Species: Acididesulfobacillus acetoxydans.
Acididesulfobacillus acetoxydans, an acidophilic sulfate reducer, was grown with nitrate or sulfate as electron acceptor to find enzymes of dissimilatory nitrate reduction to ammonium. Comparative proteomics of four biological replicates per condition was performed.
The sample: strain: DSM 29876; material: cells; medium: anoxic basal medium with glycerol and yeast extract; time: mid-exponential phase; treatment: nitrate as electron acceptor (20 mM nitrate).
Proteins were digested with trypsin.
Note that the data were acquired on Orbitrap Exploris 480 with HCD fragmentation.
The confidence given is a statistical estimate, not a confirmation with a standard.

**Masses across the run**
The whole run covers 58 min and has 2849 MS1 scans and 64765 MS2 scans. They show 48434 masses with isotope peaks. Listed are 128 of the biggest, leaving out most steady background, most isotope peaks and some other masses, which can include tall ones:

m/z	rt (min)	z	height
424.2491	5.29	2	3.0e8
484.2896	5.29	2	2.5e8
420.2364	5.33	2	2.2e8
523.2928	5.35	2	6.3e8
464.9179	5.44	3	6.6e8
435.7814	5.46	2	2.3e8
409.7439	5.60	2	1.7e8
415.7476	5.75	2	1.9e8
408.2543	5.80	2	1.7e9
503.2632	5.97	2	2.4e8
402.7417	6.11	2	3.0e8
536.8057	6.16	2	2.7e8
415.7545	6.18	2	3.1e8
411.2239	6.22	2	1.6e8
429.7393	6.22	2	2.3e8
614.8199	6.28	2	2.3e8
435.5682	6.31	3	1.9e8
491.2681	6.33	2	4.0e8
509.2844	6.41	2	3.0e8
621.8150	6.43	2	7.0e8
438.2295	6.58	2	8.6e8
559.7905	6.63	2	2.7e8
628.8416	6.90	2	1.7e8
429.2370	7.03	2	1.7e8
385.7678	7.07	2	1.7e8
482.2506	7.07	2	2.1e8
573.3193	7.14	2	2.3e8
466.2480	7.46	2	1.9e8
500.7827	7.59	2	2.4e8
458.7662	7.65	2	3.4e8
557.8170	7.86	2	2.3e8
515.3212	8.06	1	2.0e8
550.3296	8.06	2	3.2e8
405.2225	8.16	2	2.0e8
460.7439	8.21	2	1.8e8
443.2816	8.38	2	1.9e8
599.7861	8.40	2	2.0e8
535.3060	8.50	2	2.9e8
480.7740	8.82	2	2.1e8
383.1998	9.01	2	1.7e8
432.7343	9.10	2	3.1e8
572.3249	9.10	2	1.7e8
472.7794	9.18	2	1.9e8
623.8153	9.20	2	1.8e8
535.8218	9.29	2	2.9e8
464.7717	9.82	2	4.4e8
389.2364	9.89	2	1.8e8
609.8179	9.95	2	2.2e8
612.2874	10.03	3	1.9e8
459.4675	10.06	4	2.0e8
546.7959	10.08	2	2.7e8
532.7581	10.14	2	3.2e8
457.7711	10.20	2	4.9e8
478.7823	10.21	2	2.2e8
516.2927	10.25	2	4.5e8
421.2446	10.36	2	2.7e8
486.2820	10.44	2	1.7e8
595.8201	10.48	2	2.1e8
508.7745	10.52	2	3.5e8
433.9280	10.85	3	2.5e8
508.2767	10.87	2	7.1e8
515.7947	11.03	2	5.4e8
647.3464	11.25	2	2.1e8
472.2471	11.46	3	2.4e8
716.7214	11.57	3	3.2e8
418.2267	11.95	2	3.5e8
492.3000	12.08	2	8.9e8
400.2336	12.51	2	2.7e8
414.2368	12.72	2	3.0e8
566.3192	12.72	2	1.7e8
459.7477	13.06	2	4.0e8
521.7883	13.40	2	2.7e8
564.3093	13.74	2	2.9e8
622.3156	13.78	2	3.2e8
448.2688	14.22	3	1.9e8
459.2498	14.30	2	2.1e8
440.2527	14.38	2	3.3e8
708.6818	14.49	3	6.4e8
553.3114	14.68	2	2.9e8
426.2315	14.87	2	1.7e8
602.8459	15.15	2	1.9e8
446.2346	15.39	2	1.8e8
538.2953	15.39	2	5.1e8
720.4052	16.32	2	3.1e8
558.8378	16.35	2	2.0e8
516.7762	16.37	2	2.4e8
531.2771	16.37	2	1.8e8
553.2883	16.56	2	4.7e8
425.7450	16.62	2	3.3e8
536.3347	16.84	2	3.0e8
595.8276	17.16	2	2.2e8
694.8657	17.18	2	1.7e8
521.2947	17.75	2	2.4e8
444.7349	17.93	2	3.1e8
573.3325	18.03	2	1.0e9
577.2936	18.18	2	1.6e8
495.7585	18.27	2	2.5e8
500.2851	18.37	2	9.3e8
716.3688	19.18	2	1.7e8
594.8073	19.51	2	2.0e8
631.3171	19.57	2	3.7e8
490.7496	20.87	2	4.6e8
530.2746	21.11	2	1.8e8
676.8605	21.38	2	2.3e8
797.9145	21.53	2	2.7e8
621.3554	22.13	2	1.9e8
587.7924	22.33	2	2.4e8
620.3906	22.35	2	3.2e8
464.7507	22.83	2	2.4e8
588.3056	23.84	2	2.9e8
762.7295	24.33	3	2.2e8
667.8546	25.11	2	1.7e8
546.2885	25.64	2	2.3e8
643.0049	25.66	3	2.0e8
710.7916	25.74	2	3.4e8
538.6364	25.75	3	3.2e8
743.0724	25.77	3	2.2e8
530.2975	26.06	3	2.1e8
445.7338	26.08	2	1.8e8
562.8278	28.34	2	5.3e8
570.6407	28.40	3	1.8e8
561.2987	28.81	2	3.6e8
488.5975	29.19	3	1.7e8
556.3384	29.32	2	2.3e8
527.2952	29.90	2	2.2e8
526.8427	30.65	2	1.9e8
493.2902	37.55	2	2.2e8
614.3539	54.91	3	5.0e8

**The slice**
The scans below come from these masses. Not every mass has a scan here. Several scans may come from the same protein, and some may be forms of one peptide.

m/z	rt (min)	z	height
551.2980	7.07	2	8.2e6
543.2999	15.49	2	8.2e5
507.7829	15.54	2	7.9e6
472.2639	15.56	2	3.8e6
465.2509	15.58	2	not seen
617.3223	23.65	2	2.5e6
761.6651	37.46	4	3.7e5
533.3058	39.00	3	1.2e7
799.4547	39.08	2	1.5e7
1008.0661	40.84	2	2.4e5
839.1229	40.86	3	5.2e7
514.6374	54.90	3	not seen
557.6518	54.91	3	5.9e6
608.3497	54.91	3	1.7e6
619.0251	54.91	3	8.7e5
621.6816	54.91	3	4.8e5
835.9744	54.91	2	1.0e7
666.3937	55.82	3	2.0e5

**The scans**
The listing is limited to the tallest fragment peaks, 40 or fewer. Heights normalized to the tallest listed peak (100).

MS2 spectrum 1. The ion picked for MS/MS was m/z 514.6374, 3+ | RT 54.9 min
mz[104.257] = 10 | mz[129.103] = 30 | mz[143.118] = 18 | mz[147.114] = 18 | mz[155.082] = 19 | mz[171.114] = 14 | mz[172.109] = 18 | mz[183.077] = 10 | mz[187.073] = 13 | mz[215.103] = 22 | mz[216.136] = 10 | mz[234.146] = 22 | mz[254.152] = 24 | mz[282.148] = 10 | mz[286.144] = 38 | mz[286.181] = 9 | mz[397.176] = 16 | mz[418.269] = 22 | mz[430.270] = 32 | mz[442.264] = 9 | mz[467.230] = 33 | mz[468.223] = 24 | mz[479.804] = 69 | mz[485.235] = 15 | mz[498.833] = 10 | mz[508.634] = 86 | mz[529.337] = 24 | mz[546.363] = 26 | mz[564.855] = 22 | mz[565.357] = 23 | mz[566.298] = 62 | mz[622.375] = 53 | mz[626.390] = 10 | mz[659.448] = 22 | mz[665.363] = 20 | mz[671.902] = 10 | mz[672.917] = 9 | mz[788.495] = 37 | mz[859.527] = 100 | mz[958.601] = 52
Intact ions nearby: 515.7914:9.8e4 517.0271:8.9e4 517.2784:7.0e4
Top hit: QAVDAVVAELKAISK, almost certain, 99%
Protein: Chaperonin GroEL (groEL, A0A8S0XW11)
What each peak is: 129.103 is y1-H2O, 143.118 is int(AV-CO), 147.114 is y1, 171.114 is int(AV), 172.109 is a2, 183.077 is b2-NH3, 187.073 is int(DA), 215.103 is int(VD), 216.136 is y2-H2O, 234.146 is y2, 282.148 is b3-NH3, 286.144 is int(AVD), 397.176 is b4-NH3, 418.269 is y4, 430.270 is y8^2, 467.230 is b5-H2O, 479.804 is y9^2, 485.235 is b5, 508.634 is parent-H2O^3, 529.337 is y10^2, 546.363 is y5, 564.855 is y11^2, 565.357 is y11^2+i, 566.298 is b6-H2O, 622.375 is y12^2, 659.448 is y6, 665.363 is b7-H2O, 671.902 is y13^2, 788.495 is y7, 859.527 is y8, 958.601 is y9

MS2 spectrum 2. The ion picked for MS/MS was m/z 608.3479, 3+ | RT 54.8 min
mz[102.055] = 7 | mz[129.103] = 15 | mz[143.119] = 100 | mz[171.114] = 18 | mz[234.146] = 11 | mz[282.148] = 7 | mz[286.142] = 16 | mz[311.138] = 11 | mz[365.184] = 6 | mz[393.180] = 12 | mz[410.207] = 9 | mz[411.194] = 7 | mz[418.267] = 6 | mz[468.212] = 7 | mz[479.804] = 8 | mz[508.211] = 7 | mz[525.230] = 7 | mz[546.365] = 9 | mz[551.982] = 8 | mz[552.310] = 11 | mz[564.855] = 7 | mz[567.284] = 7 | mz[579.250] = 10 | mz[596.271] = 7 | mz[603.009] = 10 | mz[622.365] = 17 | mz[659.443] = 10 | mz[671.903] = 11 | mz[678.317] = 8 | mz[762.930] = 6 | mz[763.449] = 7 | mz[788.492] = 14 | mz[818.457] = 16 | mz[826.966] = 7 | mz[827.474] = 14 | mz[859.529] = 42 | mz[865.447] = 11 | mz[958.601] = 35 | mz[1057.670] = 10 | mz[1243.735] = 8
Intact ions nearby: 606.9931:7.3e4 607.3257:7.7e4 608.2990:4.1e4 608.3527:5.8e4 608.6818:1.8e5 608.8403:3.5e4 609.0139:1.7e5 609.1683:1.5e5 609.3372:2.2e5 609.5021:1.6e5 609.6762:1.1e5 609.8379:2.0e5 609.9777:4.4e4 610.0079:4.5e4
Relative to scan 1, the neutral mass is about 281.13 Da heavier. The peaks in common include that scan's y6, y7, y8, y9, y9^2, y11^2, y12^2 and y13^2.
Top hit: GIE[Dehydrated]QAVDAVVAELKAISK, highly likely, 90%
Protein: Chaperonin GroEL (groEL, A0A8S0XW11)
What each peak is: 102.055 is immonium E, 129.103 is y1-H2O, 143.119 is a2, 171.114 is b2, 234.146 is y2, 282.148 is b3, 286.142 is int(AVD), 311.138 is int(E[Dehydrated]QA), 393.180 is b4-NH3, 410.207 is b4, 418.267 is y4, 479.804 is y9^2, 546.365 is y5, 564.855 is y11^2, 622.365 is y12^2, 659.443 is y6, 671.903 is y13^2, 678.317 is b7-NH3, 762.930 is y15-NH3^2, 788.492 is y7, 818.457 is y16-NH3^2, 826.966 is y16^2, 827.474 is y16^2+i, 859.529 is y8, 865.447 is b9, 958.601 is y9, 1057.670 is y10, 1243.735 is y12

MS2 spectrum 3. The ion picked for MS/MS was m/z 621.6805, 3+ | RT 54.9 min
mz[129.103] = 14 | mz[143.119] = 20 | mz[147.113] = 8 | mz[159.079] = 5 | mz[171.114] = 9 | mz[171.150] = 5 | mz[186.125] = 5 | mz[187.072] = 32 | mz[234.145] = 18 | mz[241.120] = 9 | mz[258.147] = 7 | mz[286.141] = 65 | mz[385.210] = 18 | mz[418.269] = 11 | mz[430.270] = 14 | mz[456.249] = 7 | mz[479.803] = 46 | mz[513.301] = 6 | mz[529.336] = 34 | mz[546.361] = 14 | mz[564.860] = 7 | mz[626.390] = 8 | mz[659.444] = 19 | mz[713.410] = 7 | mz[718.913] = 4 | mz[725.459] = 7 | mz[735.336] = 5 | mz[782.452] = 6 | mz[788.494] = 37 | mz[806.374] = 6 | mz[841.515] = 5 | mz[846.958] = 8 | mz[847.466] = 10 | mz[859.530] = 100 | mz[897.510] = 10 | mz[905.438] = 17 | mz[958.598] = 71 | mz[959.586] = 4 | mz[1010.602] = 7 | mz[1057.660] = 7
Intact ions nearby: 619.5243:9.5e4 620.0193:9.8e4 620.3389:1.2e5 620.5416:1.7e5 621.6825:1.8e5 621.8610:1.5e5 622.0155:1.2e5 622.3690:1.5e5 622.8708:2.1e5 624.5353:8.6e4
Compared with scan 2, this peptide measures about 40.00 Da heavier. Recurring here: scan 2's y5, y6, y7, y8, y9, y9^2, y10 and y11^2. Moved by the same mass, divided by the ion's charge: that scan's b9 to 905.438, y16^2 to 846.958.
Top hit: GIEQAVDAVVAELKAISK and a sodium ion in place of a proton (+21.982 Da), position not fixed by the fragments, highly likely, 90%
Protein: Chaperonin GroEL (groEL, A0A8S0XW11)
What each peak is: 129.103 is y1-H2O, 143.119 is a2, 147.113 is y1, 171.114 is b2, 234.145 is y2, 418.269 is y4, 430.270 is y8^2, 479.803 is y9^2, 529.336 is y10^2, 546.361 is y5, 564.860 is y11^2, 659.444 is y6, 735.336 is b7, 782.452 is y15^2, 788.494 is y7, 806.374 is b8, 841.515 is y8-H2O, 846.958 is y16^2, 847.466 is y16^2+i, 859.530 is y8, 905.438 is b9, 958.598 is y9, 1057.660 is y10

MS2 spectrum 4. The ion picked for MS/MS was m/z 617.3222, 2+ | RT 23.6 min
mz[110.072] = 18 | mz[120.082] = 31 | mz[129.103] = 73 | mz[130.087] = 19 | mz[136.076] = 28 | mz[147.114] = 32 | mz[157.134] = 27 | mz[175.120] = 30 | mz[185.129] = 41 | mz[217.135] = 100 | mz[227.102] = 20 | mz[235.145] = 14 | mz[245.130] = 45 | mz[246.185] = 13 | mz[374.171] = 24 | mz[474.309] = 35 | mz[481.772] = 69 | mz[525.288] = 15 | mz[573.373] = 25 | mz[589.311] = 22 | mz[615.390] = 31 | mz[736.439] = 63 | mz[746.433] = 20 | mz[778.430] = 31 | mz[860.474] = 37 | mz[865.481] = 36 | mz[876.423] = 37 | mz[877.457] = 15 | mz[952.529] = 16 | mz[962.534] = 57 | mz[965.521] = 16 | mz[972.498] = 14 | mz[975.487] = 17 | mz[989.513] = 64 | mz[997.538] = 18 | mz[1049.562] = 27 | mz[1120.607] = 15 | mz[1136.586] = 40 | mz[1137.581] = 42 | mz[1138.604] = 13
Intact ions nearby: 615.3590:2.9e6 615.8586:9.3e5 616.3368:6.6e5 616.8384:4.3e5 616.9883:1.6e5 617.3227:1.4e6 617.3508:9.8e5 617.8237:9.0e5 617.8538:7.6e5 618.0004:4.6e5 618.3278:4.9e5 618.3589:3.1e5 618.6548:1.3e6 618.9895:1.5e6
Top hit: PFENMGAQLVK, almost certain, 99%
Protein: Chaperonin GroEL (groEL, A0A8S0XW11)
What each peak is: 120.082 is immonium F, 129.103 is y1-H2O, 130.087 is y1-NH3, 147.114 is y1, 217.135 is a2, 245.130 is b2, 246.185 is y2, 374.171 is b3, 615.390 is y6, 746.433 is y7, 860.474 is y8, 972.498 is y9-NH3, 989.513 is y9, 1136.586 is y10, 1137.581 is y10+i

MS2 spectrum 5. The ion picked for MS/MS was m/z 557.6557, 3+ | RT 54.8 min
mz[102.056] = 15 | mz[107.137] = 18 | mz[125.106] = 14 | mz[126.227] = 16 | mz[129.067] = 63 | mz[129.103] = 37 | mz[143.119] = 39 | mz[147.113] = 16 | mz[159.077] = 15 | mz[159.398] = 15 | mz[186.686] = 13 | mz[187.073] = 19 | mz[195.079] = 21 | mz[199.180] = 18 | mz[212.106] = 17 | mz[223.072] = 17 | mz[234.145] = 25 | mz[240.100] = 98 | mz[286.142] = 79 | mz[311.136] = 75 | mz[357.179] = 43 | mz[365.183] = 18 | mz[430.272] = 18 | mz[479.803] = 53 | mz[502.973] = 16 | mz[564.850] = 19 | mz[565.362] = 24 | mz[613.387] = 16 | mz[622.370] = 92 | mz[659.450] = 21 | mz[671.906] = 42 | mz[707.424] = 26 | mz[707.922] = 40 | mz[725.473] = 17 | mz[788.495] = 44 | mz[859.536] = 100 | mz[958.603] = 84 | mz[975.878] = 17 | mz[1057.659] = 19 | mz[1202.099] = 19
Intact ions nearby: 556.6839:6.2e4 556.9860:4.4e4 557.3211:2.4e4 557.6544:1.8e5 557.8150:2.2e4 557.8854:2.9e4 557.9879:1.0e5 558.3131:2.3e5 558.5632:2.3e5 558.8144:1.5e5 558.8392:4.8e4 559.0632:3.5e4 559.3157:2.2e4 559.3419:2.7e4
Against scan 1, the neutral mass is about 129.05 Da heavier. Shared peaks include scan 1's y7, y8, y8^2, y9, y9^2, y11^2, y12^2 and y13^2.
Top hit: EQAVDAVVAELKAISK, almost certain, 99%
Protein: Chaperonin GroEL (groEL, A0A8S0XW11)
What each peak is: 102.056 is a1, 129.103 is y1-H2O, 147.113 is y1, 159.077 is int(DA-CO), 187.073 is int(DA), 234.145 is y2, 240.100 is b2-H2O, 286.142 is int(AVD), 311.136 is b3-H2O, 357.179 is int(AVDA), 430.272 is y8^2, 479.803 is y9^2, 564.850 is y11^2, 622.370 is y12^2, 659.450 is y6, 671.906 is y13^2, 707.424 is y14^2, 707.922 is y14^2+i, 788.495 is y7, 859.536 is y8, 958.603 is y9, 1057.659 is y10

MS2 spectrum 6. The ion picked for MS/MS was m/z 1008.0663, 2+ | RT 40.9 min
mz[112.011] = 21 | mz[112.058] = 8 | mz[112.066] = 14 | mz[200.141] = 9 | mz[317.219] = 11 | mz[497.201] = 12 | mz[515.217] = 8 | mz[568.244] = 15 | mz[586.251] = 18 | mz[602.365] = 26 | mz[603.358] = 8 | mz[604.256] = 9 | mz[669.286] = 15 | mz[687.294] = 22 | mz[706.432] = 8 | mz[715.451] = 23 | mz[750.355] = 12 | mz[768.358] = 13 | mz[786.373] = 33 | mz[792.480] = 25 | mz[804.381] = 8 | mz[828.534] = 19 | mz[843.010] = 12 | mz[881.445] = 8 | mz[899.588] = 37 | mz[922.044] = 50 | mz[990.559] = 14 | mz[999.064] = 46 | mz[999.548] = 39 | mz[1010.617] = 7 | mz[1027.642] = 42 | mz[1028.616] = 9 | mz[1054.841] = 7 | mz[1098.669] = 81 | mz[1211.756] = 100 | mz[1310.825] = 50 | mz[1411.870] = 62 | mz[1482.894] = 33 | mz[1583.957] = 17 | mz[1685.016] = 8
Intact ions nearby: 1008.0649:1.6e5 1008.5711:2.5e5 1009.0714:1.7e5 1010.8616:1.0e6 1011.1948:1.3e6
Top hit: GDGTTTATVLAQAIIREGLK, almost certain, 99%
Protein: Chaperonin GroEL (groEL, A0A8S0XW11)
What each peak is: 317.219 is y3, 515.217 is b6-H2O, 586.251 is b7-H2O, 602.365 is y5, 604.256 is b7, 687.294 is b8-H2O, 706.432 is y13^2, 715.451 is y6, 786.373 is b9-H2O, 792.480 is y15^2, 804.381 is b9, 828.534 is y7, 843.010 is y16^2, 922.044 is y18^2, 999.064 is parent-H2O^2, 999.548 is parent-NH3^2, 1010.617 is y9-NH3, 1027.642 is y9, 1098.669 is y10, 1211.756 is y11, 1310.825 is y12, 1411.870 is y13, 1482.894 is y14, 1583.957 is y15, 1685.016 is y16

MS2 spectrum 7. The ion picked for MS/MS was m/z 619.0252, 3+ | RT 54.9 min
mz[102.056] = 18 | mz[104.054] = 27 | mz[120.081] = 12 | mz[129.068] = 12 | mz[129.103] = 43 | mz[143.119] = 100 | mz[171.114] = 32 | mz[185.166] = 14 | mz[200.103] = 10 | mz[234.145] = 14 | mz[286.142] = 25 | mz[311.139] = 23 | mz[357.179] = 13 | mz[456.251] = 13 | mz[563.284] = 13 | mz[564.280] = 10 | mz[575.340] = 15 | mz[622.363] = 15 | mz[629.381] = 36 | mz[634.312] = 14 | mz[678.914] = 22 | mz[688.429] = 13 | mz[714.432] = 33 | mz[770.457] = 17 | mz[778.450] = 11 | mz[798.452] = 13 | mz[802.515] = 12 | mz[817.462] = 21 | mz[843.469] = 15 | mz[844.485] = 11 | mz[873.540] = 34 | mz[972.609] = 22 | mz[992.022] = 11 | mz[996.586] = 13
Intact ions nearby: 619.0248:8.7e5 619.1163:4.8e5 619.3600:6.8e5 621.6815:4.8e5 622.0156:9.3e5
Relative to scan 5, this peptide measures about 184.11 Da heavier. The two peak together, so the shorter may have broken off the longer in the ion source. The peaks in common include that scan's y2. Moved by the same mass, divided by the ion's charge: scan 5's y7 to 972.609 (y9 here), y12^2 to 714.432 (y14^2 here).
Top hit: GIEQAVDAVVAELK[Methyl]AISK, about even, 50%; or GIEQAVDAVVAE[Methyl]LKAISK, less likely, 35%
Protein: Chaperonin GroEL (groEL, A0A8S0XW11)
What each peak is for the first candidate: 102.056 is immonium E, 129.103 is y1-H2O, 143.119 is a2, 171.114 is b2, 200.103 is int(QA), 234.145 is y2, 286.142 is int(AVD), 357.179 is int(AVDA), 629.381 is y12^2, 678.914 is y13^2, 714.432 is y14^2, 778.450 is y15^2, 802.515 is y7, 873.540 is y8, 972.609 is y9

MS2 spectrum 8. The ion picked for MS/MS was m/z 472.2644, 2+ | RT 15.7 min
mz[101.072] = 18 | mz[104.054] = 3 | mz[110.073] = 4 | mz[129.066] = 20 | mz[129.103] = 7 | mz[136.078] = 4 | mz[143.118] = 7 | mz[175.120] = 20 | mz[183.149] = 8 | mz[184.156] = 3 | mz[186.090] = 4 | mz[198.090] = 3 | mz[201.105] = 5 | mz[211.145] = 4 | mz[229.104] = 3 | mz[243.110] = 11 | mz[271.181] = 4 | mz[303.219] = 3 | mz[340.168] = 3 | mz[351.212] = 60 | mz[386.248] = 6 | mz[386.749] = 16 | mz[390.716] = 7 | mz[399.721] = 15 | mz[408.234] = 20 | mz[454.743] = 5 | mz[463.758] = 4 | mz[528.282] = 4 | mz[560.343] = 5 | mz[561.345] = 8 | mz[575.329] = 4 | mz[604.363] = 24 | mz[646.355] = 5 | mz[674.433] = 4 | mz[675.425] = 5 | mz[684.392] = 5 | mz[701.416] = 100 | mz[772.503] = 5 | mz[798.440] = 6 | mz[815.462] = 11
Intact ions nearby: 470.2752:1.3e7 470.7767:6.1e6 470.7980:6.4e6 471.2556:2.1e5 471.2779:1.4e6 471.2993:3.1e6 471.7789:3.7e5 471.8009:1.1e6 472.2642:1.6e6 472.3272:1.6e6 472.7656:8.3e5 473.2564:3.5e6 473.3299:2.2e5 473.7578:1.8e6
Top hit: GANPMGIKR, almost certain, 99%
Protein: Chaperonin GroEL (groEL, A0A8S0XW11)
What each peak is: 101.072 is a2, 104.054 is immonium M, 129.066 is b2, 175.120 is y1, 186.090 is int(AN), 201.105 is int(PM-CO), 229.104 is int(PM), 243.110 is b3, 303.219 is y2, 340.168 is b4, 351.212 is y6^2, 399.721 is y7-NH3^2, 408.234 is y7^2, 604.363 is y5, 684.392 is y6-NH3, 701.416 is y6, 798.440 is y7-NH3, 815.462 is y7

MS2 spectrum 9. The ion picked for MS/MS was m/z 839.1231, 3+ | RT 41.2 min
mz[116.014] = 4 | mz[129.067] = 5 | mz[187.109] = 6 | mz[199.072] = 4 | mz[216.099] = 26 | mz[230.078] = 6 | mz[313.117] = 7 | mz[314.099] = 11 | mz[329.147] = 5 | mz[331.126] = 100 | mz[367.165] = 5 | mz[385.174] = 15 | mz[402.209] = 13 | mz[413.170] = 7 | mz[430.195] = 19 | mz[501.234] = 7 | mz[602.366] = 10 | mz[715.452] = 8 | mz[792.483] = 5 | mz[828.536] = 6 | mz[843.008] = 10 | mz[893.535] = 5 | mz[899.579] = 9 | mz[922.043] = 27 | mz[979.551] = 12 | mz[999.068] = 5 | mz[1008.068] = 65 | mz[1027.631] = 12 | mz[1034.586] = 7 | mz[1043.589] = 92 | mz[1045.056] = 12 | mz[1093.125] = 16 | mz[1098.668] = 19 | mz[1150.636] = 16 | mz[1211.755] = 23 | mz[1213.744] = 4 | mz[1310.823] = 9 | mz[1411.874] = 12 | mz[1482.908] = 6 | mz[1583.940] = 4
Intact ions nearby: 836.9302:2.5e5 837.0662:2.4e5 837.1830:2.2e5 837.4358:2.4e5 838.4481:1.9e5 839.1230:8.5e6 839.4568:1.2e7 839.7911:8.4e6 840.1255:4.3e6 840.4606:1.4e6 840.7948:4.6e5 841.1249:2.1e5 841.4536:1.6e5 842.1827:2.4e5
Relative to scan 6, this peptide measures about 500.23 Da heavier. The two peak together, so the shorter may have broken off the longer in the ion source. Recurring here: scan 6's y10, y11, y12, y13, y14, y15^2, y16^2 and y18^2.
Top hit: TNDVAGDGTTTATVLAQAIIREGLK, almost certain, 99%
Protein: Chaperonin GroEL (groEL, A0A8S0XW11)
What each peak is: 129.067 is int(AG), 199.072 is b2-NH3, 216.099 is b2, 230.078 is int(ND), 313.117 is b3-H2O, 314.099 is b3-NH3, 329.147 is int(NDV), 331.126 is b3, 413.170 is b4-NH3, 430.195 is b4, 501.234 is b5, 602.366 is y5, 715.452 is y6, 792.483 is y15^2, 828.536 is y7, 843.008 is y16^2, 893.535 is y17^2, 899.579 is y8, 922.043 is y18^2, 979.551 is y19^2, 999.068 is y20-H2O^2, 1008.068 is y20^2, 1027.631 is y9, 1034.586 is y21-H2O^2, 1043.589 is y21^2, 1093.125 is y22^2, 1098.668 is y10, 1150.636 is y23^2, 1211.755 is y11, 1310.823 is y12, 1411.874 is y13, 1482.908 is y14

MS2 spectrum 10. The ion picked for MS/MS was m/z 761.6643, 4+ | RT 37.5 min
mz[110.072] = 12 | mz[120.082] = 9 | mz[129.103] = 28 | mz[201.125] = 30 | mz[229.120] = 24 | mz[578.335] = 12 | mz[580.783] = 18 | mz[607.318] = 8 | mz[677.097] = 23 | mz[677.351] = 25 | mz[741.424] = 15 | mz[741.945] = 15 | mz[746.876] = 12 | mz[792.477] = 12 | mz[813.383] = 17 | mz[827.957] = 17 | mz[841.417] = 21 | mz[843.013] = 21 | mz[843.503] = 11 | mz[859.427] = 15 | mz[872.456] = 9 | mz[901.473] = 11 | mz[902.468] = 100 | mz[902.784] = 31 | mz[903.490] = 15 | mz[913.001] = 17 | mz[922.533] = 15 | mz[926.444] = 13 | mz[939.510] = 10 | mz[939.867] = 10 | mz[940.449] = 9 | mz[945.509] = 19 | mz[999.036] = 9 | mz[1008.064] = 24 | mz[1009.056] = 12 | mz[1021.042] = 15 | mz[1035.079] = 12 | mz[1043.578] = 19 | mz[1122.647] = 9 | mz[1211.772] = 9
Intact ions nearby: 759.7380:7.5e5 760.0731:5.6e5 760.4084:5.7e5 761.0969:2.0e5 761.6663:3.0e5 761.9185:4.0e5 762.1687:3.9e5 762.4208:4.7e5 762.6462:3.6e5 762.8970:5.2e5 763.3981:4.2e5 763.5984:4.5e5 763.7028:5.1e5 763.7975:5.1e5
Compared with scan 9, the neutral mass is about 528.28 Da heavier. Shared peaks include scan 9's y15^2, y16^2, y20^2 and y21^2. Moved by the same mass: scan 9's b3 to 859.427 (b8 here).
Top hit: EVATKTNDVAGDGTTTATVLAQAIIREGLK, about even, 60%
Protein: Chaperonin GroEL (groEL, A0A8S0XW11), if the peptide is right
What each peak is: 129.103 is y1-H2O, 201.125 is a2, 229.120 is b2, 741.945 is y14^2, 792.477 is y15^2, 841.417 is b8-H2O, 843.013 is y16^2, 859.427 is b8, 999.036 is y20-H2O^2, 1008.064 is y20^2, 1035.079 is y21-NH3^2, 1043.578 is y21^2

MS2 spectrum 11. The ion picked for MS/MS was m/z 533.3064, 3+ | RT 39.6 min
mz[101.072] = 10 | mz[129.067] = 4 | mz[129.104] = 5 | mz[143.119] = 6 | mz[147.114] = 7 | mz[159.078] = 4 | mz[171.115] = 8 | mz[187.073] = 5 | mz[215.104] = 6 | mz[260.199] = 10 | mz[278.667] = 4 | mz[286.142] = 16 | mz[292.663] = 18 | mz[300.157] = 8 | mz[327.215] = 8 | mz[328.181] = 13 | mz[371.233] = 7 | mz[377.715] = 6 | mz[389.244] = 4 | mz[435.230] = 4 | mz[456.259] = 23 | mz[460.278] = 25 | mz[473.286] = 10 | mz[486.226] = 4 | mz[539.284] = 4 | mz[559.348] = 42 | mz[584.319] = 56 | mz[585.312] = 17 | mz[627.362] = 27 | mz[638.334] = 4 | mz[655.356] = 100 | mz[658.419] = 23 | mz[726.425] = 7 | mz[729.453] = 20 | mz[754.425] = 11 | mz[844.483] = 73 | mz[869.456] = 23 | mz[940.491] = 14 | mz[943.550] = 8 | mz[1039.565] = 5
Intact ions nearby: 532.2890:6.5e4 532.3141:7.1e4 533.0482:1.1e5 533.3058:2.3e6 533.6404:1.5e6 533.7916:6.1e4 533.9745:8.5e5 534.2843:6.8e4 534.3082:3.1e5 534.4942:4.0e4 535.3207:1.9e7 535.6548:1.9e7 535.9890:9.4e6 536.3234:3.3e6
Top hit: RGIEQAVDAVVAELK, almost certain, 99%
Protein: Chaperonin GroEL (groEL, A0A8S0XW11)
What each peak is: 101.072 is immonium Q, 129.104 is y1-H2O, 143.119 is int(GI-CO), 147.114 is y1, 159.078 is int(DA-CO), 171.115 is int(GI), 187.073 is int(DA), 215.104 is int(VD), 260.199 is y2, 286.142 is int(AVD), 292.663 is b5^2, 300.157 is int(GIE), 327.215 is b3, 328.181 is b6^2, 371.233 is y3-H2O, 377.715 is b7^2, 389.244 is y3, 435.230 is b8^2, 456.259 is b4, 460.278 is y4, 559.348 is y5, 584.319 is b5, 627.362 is a6, 638.334 is b6-NH3, 655.356 is b6, 658.419 is y6, 729.453 is y7, 754.425 is b7, 844.483 is y8, 869.456 is b8, 940.491 is b9, 943.550 is y9, 1039.565 is b10

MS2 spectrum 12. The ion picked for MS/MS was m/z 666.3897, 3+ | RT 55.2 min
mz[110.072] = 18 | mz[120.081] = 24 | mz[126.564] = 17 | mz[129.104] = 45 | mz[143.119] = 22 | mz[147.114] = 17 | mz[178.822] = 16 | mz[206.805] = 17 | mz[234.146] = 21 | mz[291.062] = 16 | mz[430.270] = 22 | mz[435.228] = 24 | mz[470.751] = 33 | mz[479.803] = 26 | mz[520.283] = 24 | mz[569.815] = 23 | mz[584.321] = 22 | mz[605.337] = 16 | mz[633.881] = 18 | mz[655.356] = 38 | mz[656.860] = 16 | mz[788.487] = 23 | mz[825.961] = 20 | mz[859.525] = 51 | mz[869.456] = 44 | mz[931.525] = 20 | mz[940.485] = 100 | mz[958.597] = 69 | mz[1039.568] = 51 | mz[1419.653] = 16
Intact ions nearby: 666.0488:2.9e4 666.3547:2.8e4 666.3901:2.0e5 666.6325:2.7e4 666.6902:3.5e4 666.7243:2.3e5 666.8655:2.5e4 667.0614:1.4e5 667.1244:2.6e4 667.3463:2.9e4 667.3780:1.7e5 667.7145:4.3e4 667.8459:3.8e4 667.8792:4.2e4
Relative to scan 5, this peptide measures about 326.20 Da heavier. Shared peaks include that scan's y1, y2, y7, y8, y8^2, y9 and y9^2.
Top hit: RGIEQAVDAVVAELKAISK, almost certain, 99%
Protein: Chaperonin GroEL (groEL, A0A8S0XW11)
What each peak is: 129.104 is y1-H2O, 147.114 is y1, 234.146 is y2, 430.270 is y8^2, 435.228 is b8^2, 470.751 is b9^2, 479.803 is y9^2, 520.283 is b10^2, 569.815 is b11^2, 584.321 is b5, 605.337 is b12^2, 655.356 is b6, 788.487 is y7, 825.961 is b16^2, 859.525 is y8, 869.456 is b8, 940.485 is b9, 958.597 is y9, 1039.568 is b10

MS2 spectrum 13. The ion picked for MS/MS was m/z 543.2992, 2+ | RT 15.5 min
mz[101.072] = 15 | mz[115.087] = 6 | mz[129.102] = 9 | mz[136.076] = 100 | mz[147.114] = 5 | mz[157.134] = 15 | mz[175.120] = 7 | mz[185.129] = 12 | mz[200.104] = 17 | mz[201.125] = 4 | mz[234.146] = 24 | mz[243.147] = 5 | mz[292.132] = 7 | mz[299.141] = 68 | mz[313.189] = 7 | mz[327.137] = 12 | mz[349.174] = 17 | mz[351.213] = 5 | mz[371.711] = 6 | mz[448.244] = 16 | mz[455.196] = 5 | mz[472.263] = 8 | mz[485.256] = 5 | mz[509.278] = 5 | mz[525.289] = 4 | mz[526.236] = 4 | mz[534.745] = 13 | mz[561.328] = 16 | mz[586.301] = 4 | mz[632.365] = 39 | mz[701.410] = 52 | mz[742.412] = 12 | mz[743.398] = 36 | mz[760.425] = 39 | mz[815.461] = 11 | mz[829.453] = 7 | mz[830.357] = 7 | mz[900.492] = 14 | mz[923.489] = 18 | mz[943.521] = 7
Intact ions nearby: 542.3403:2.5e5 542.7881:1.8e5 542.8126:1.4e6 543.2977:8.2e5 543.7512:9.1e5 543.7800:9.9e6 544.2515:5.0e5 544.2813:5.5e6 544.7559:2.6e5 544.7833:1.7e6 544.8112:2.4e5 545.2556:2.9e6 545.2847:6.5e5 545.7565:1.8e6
Relative to scan 8, this peptide measures about 142.07 Da heavier. Recurring here: that scan's y1, y6^2 and y7.
Top hit: AAGANPMGIKR, highly likely, 85%
Protein: Chaperonin GroEL (groEL, A0A8S0XW11)
What each peak is: 115.087 is a2, 175.120 is y1, 200.104 is b3, 351.213 is y6^2, 472.263 is y9^2, 815.461 is y7, 943.521 is y9

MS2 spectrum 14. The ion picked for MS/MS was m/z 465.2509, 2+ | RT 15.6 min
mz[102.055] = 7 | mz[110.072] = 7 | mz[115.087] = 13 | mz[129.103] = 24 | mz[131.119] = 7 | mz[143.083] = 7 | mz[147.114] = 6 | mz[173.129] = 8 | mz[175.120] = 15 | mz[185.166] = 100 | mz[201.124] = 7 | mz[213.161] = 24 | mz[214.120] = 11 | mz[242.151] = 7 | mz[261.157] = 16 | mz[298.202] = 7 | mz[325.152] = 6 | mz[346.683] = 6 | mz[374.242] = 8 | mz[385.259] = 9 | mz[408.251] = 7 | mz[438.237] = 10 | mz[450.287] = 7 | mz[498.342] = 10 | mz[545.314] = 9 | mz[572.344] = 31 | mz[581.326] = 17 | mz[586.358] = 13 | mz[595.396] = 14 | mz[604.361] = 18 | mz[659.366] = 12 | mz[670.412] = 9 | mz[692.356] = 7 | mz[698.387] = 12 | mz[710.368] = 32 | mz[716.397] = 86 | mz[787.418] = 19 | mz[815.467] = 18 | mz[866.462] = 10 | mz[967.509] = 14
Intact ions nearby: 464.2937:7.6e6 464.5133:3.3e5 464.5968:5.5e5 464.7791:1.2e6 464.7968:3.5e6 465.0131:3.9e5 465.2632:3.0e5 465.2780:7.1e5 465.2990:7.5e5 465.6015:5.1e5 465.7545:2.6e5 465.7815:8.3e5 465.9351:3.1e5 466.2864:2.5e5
Top hit: AAGANPMGIK, highly likely, 85%
Protein: Chaperonin GroEL (groEL, A0A8S0XW11)
What each peak is: 115.087 is a2, 129.103 is y1-H2O, 143.083 is b2, 147.114 is y1, 545.314 is y5, 787.418 is y8

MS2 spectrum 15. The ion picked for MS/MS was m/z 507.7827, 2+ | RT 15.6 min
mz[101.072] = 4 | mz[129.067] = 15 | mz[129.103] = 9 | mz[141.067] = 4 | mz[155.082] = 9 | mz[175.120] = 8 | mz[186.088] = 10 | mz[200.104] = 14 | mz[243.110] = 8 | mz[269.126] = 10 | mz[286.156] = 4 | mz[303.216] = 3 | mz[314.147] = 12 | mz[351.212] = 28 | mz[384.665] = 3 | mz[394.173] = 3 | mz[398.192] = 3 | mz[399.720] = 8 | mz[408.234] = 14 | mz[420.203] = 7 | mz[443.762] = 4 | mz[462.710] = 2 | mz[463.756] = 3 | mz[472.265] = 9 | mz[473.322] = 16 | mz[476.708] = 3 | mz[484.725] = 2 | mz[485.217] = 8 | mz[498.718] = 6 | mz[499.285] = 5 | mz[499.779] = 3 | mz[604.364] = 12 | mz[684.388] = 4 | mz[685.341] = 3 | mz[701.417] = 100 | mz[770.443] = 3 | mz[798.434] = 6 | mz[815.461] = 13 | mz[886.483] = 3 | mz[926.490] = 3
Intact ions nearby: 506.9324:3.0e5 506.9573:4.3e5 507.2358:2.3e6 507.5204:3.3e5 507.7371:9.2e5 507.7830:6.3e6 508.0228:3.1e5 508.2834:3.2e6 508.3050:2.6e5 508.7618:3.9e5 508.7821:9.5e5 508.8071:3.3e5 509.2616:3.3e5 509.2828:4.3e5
Relative to scan 13, this peptide measures about 71.03 Da lighter. Recurring here: scan 13's y1, y6^2, y7 and y9^2. Moved by the same mass: scan 13's b3 to 129.067 (b2 here).
Top hit: AGANPMGIKR, almost certain, 99%
Protein: Chaperonin GroEL (groEL, A0A8S0XW11)
What each peak is: 101.072 is a2, 129.067 is b2, 175.120 is y1, 186.088 is int(AN), 200.104 is b3, 243.110 is int(GAN), 303.216 is y2, 314.147 is b4, 351.212 is y6^2, 394.173 is b5-NH3, 399.720 is y7-NH3^2, 408.234 is y7^2, 472.265 is y9^2, 473.322 is y4, 604.364 is y5, 684.388 is y6-NH3, 701.417 is y6, 798.434 is y7-NH3, 815.461 is y7, 926.490 is y9-NH3

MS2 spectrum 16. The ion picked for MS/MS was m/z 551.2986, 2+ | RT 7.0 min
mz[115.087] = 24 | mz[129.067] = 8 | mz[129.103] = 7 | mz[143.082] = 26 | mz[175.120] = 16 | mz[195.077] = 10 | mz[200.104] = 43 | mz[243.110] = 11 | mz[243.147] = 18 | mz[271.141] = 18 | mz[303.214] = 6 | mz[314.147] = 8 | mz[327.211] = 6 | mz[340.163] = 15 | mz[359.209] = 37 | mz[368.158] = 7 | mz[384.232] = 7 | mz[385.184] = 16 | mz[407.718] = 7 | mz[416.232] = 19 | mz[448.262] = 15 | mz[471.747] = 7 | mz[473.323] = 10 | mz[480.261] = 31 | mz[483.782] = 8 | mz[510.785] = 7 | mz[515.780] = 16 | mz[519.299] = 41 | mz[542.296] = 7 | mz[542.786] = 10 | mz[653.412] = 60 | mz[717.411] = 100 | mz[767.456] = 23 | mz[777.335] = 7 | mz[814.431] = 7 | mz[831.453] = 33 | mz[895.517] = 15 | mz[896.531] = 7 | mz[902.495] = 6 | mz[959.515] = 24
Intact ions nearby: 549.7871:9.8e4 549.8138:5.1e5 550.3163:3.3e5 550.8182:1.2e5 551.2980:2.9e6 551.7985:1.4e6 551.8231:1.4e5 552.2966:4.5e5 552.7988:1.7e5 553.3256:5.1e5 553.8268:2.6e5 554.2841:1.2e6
Against scan 13, this peptide measures about 16.00 Da heavier. Recurring here: scan 13's b3 and y1. Moved by the same mass, divided by the ion's charge: scan 13's y6^2 to 359.209, y7 to 831.453, y9 to 959.515, y9^2 to 480.261.
Top hit: AAGANPM[Oxidation]GIKR, highly likely, 95%
Protein: Chaperonin GroEL (groEL, A0A8S0XW11)
What each peak is: 115.087 is a2, 129.067 is int(AG), 143.082 is b2, 175.120 is y1, 200.104 is b3, 243.110 is int(GAN), 243.147 is a4, 271.141 is b4, 303.214 is y2, 314.147 is int(AGAN), 327.211 is y6-CH4SO^2, 340.163 is int(GANP), 359.209 is y6^2, 368.158 is b5-NH3, 384.232 is y7-CH4SO^2, 385.184 is b5, 407.718 is y7-NH3^2, 416.232 is y7^2, 448.262 is y9-CH4SO^2, 471.747 is y9-NH3^2, 473.323 is y4, 480.261 is y9^2, 483.782 is y10-CH4SO^2, 515.780 is y10^2, 519.299 is parent-CH4SO^2, 542.296 is parent-H2O^2, 542.786 is parent-NH3^2, 653.412 is y6-CH4SO, 717.411 is y6, 767.456 is y7-CH4SO, 814.431 is y7-NH3, 831.453 is y7, 895.517 is y9-CH4SO, 902.495 is y8, 959.515 is y9

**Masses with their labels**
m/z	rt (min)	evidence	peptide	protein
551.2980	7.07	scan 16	AAGANPM[Oxidation]GIKR	groEL
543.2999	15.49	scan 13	AAGANPMGIKR	groEL
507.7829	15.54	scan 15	AGANPMGIKR	groEL
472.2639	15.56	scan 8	GANPMGIKR	groEL
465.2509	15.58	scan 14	AAGANPMGIK	groEL
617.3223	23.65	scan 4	PFENMGAQLVK	groEL
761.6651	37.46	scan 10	EVATKTNDVAGDGTTTATVLAQAIIREGLK (uncertain)	groEL, if the peptide is right
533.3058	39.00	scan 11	RGIEQAVDAVVAELK	groEL
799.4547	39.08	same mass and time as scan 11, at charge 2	RGIEQAVDAVVAELK	groEL
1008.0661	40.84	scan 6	GDGTTTATVLAQAIIREGLK	groEL
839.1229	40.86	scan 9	TNDVAGDGTTTATVLAQAIIREGLK	groEL
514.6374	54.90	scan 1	QAVDAVVAELKAISK	groEL
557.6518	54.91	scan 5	EQAVDAVVAELKAISK	groEL
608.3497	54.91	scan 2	GIE[Dehydrated]QAVDAVVAELKAISK	groEL
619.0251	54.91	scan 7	GIEQAVDAVVAELK[Methyl]AISK (site uncertain)	groEL
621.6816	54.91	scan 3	GIEQAVDAVVAELKAISK plus a sodium ion in place of a proton (+21.982 Da), site not determined	groEL
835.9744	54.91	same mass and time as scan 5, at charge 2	EQAVDAVVAELKAISK	groEL
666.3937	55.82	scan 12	RGIEQAVDAVVAELKAISK	groEL

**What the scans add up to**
- Scans 1, 2, 3, 4, 5, 6, 7, 8, 9, 11, 12, 13, 14, 15 and 16: 12 peptides of Chaperonin GroEL (groEL, A0A8S0XW11). These scans cover residues 64-74, 80-104 and 107-135 of its 546 residues. Scan 10 may belong here too.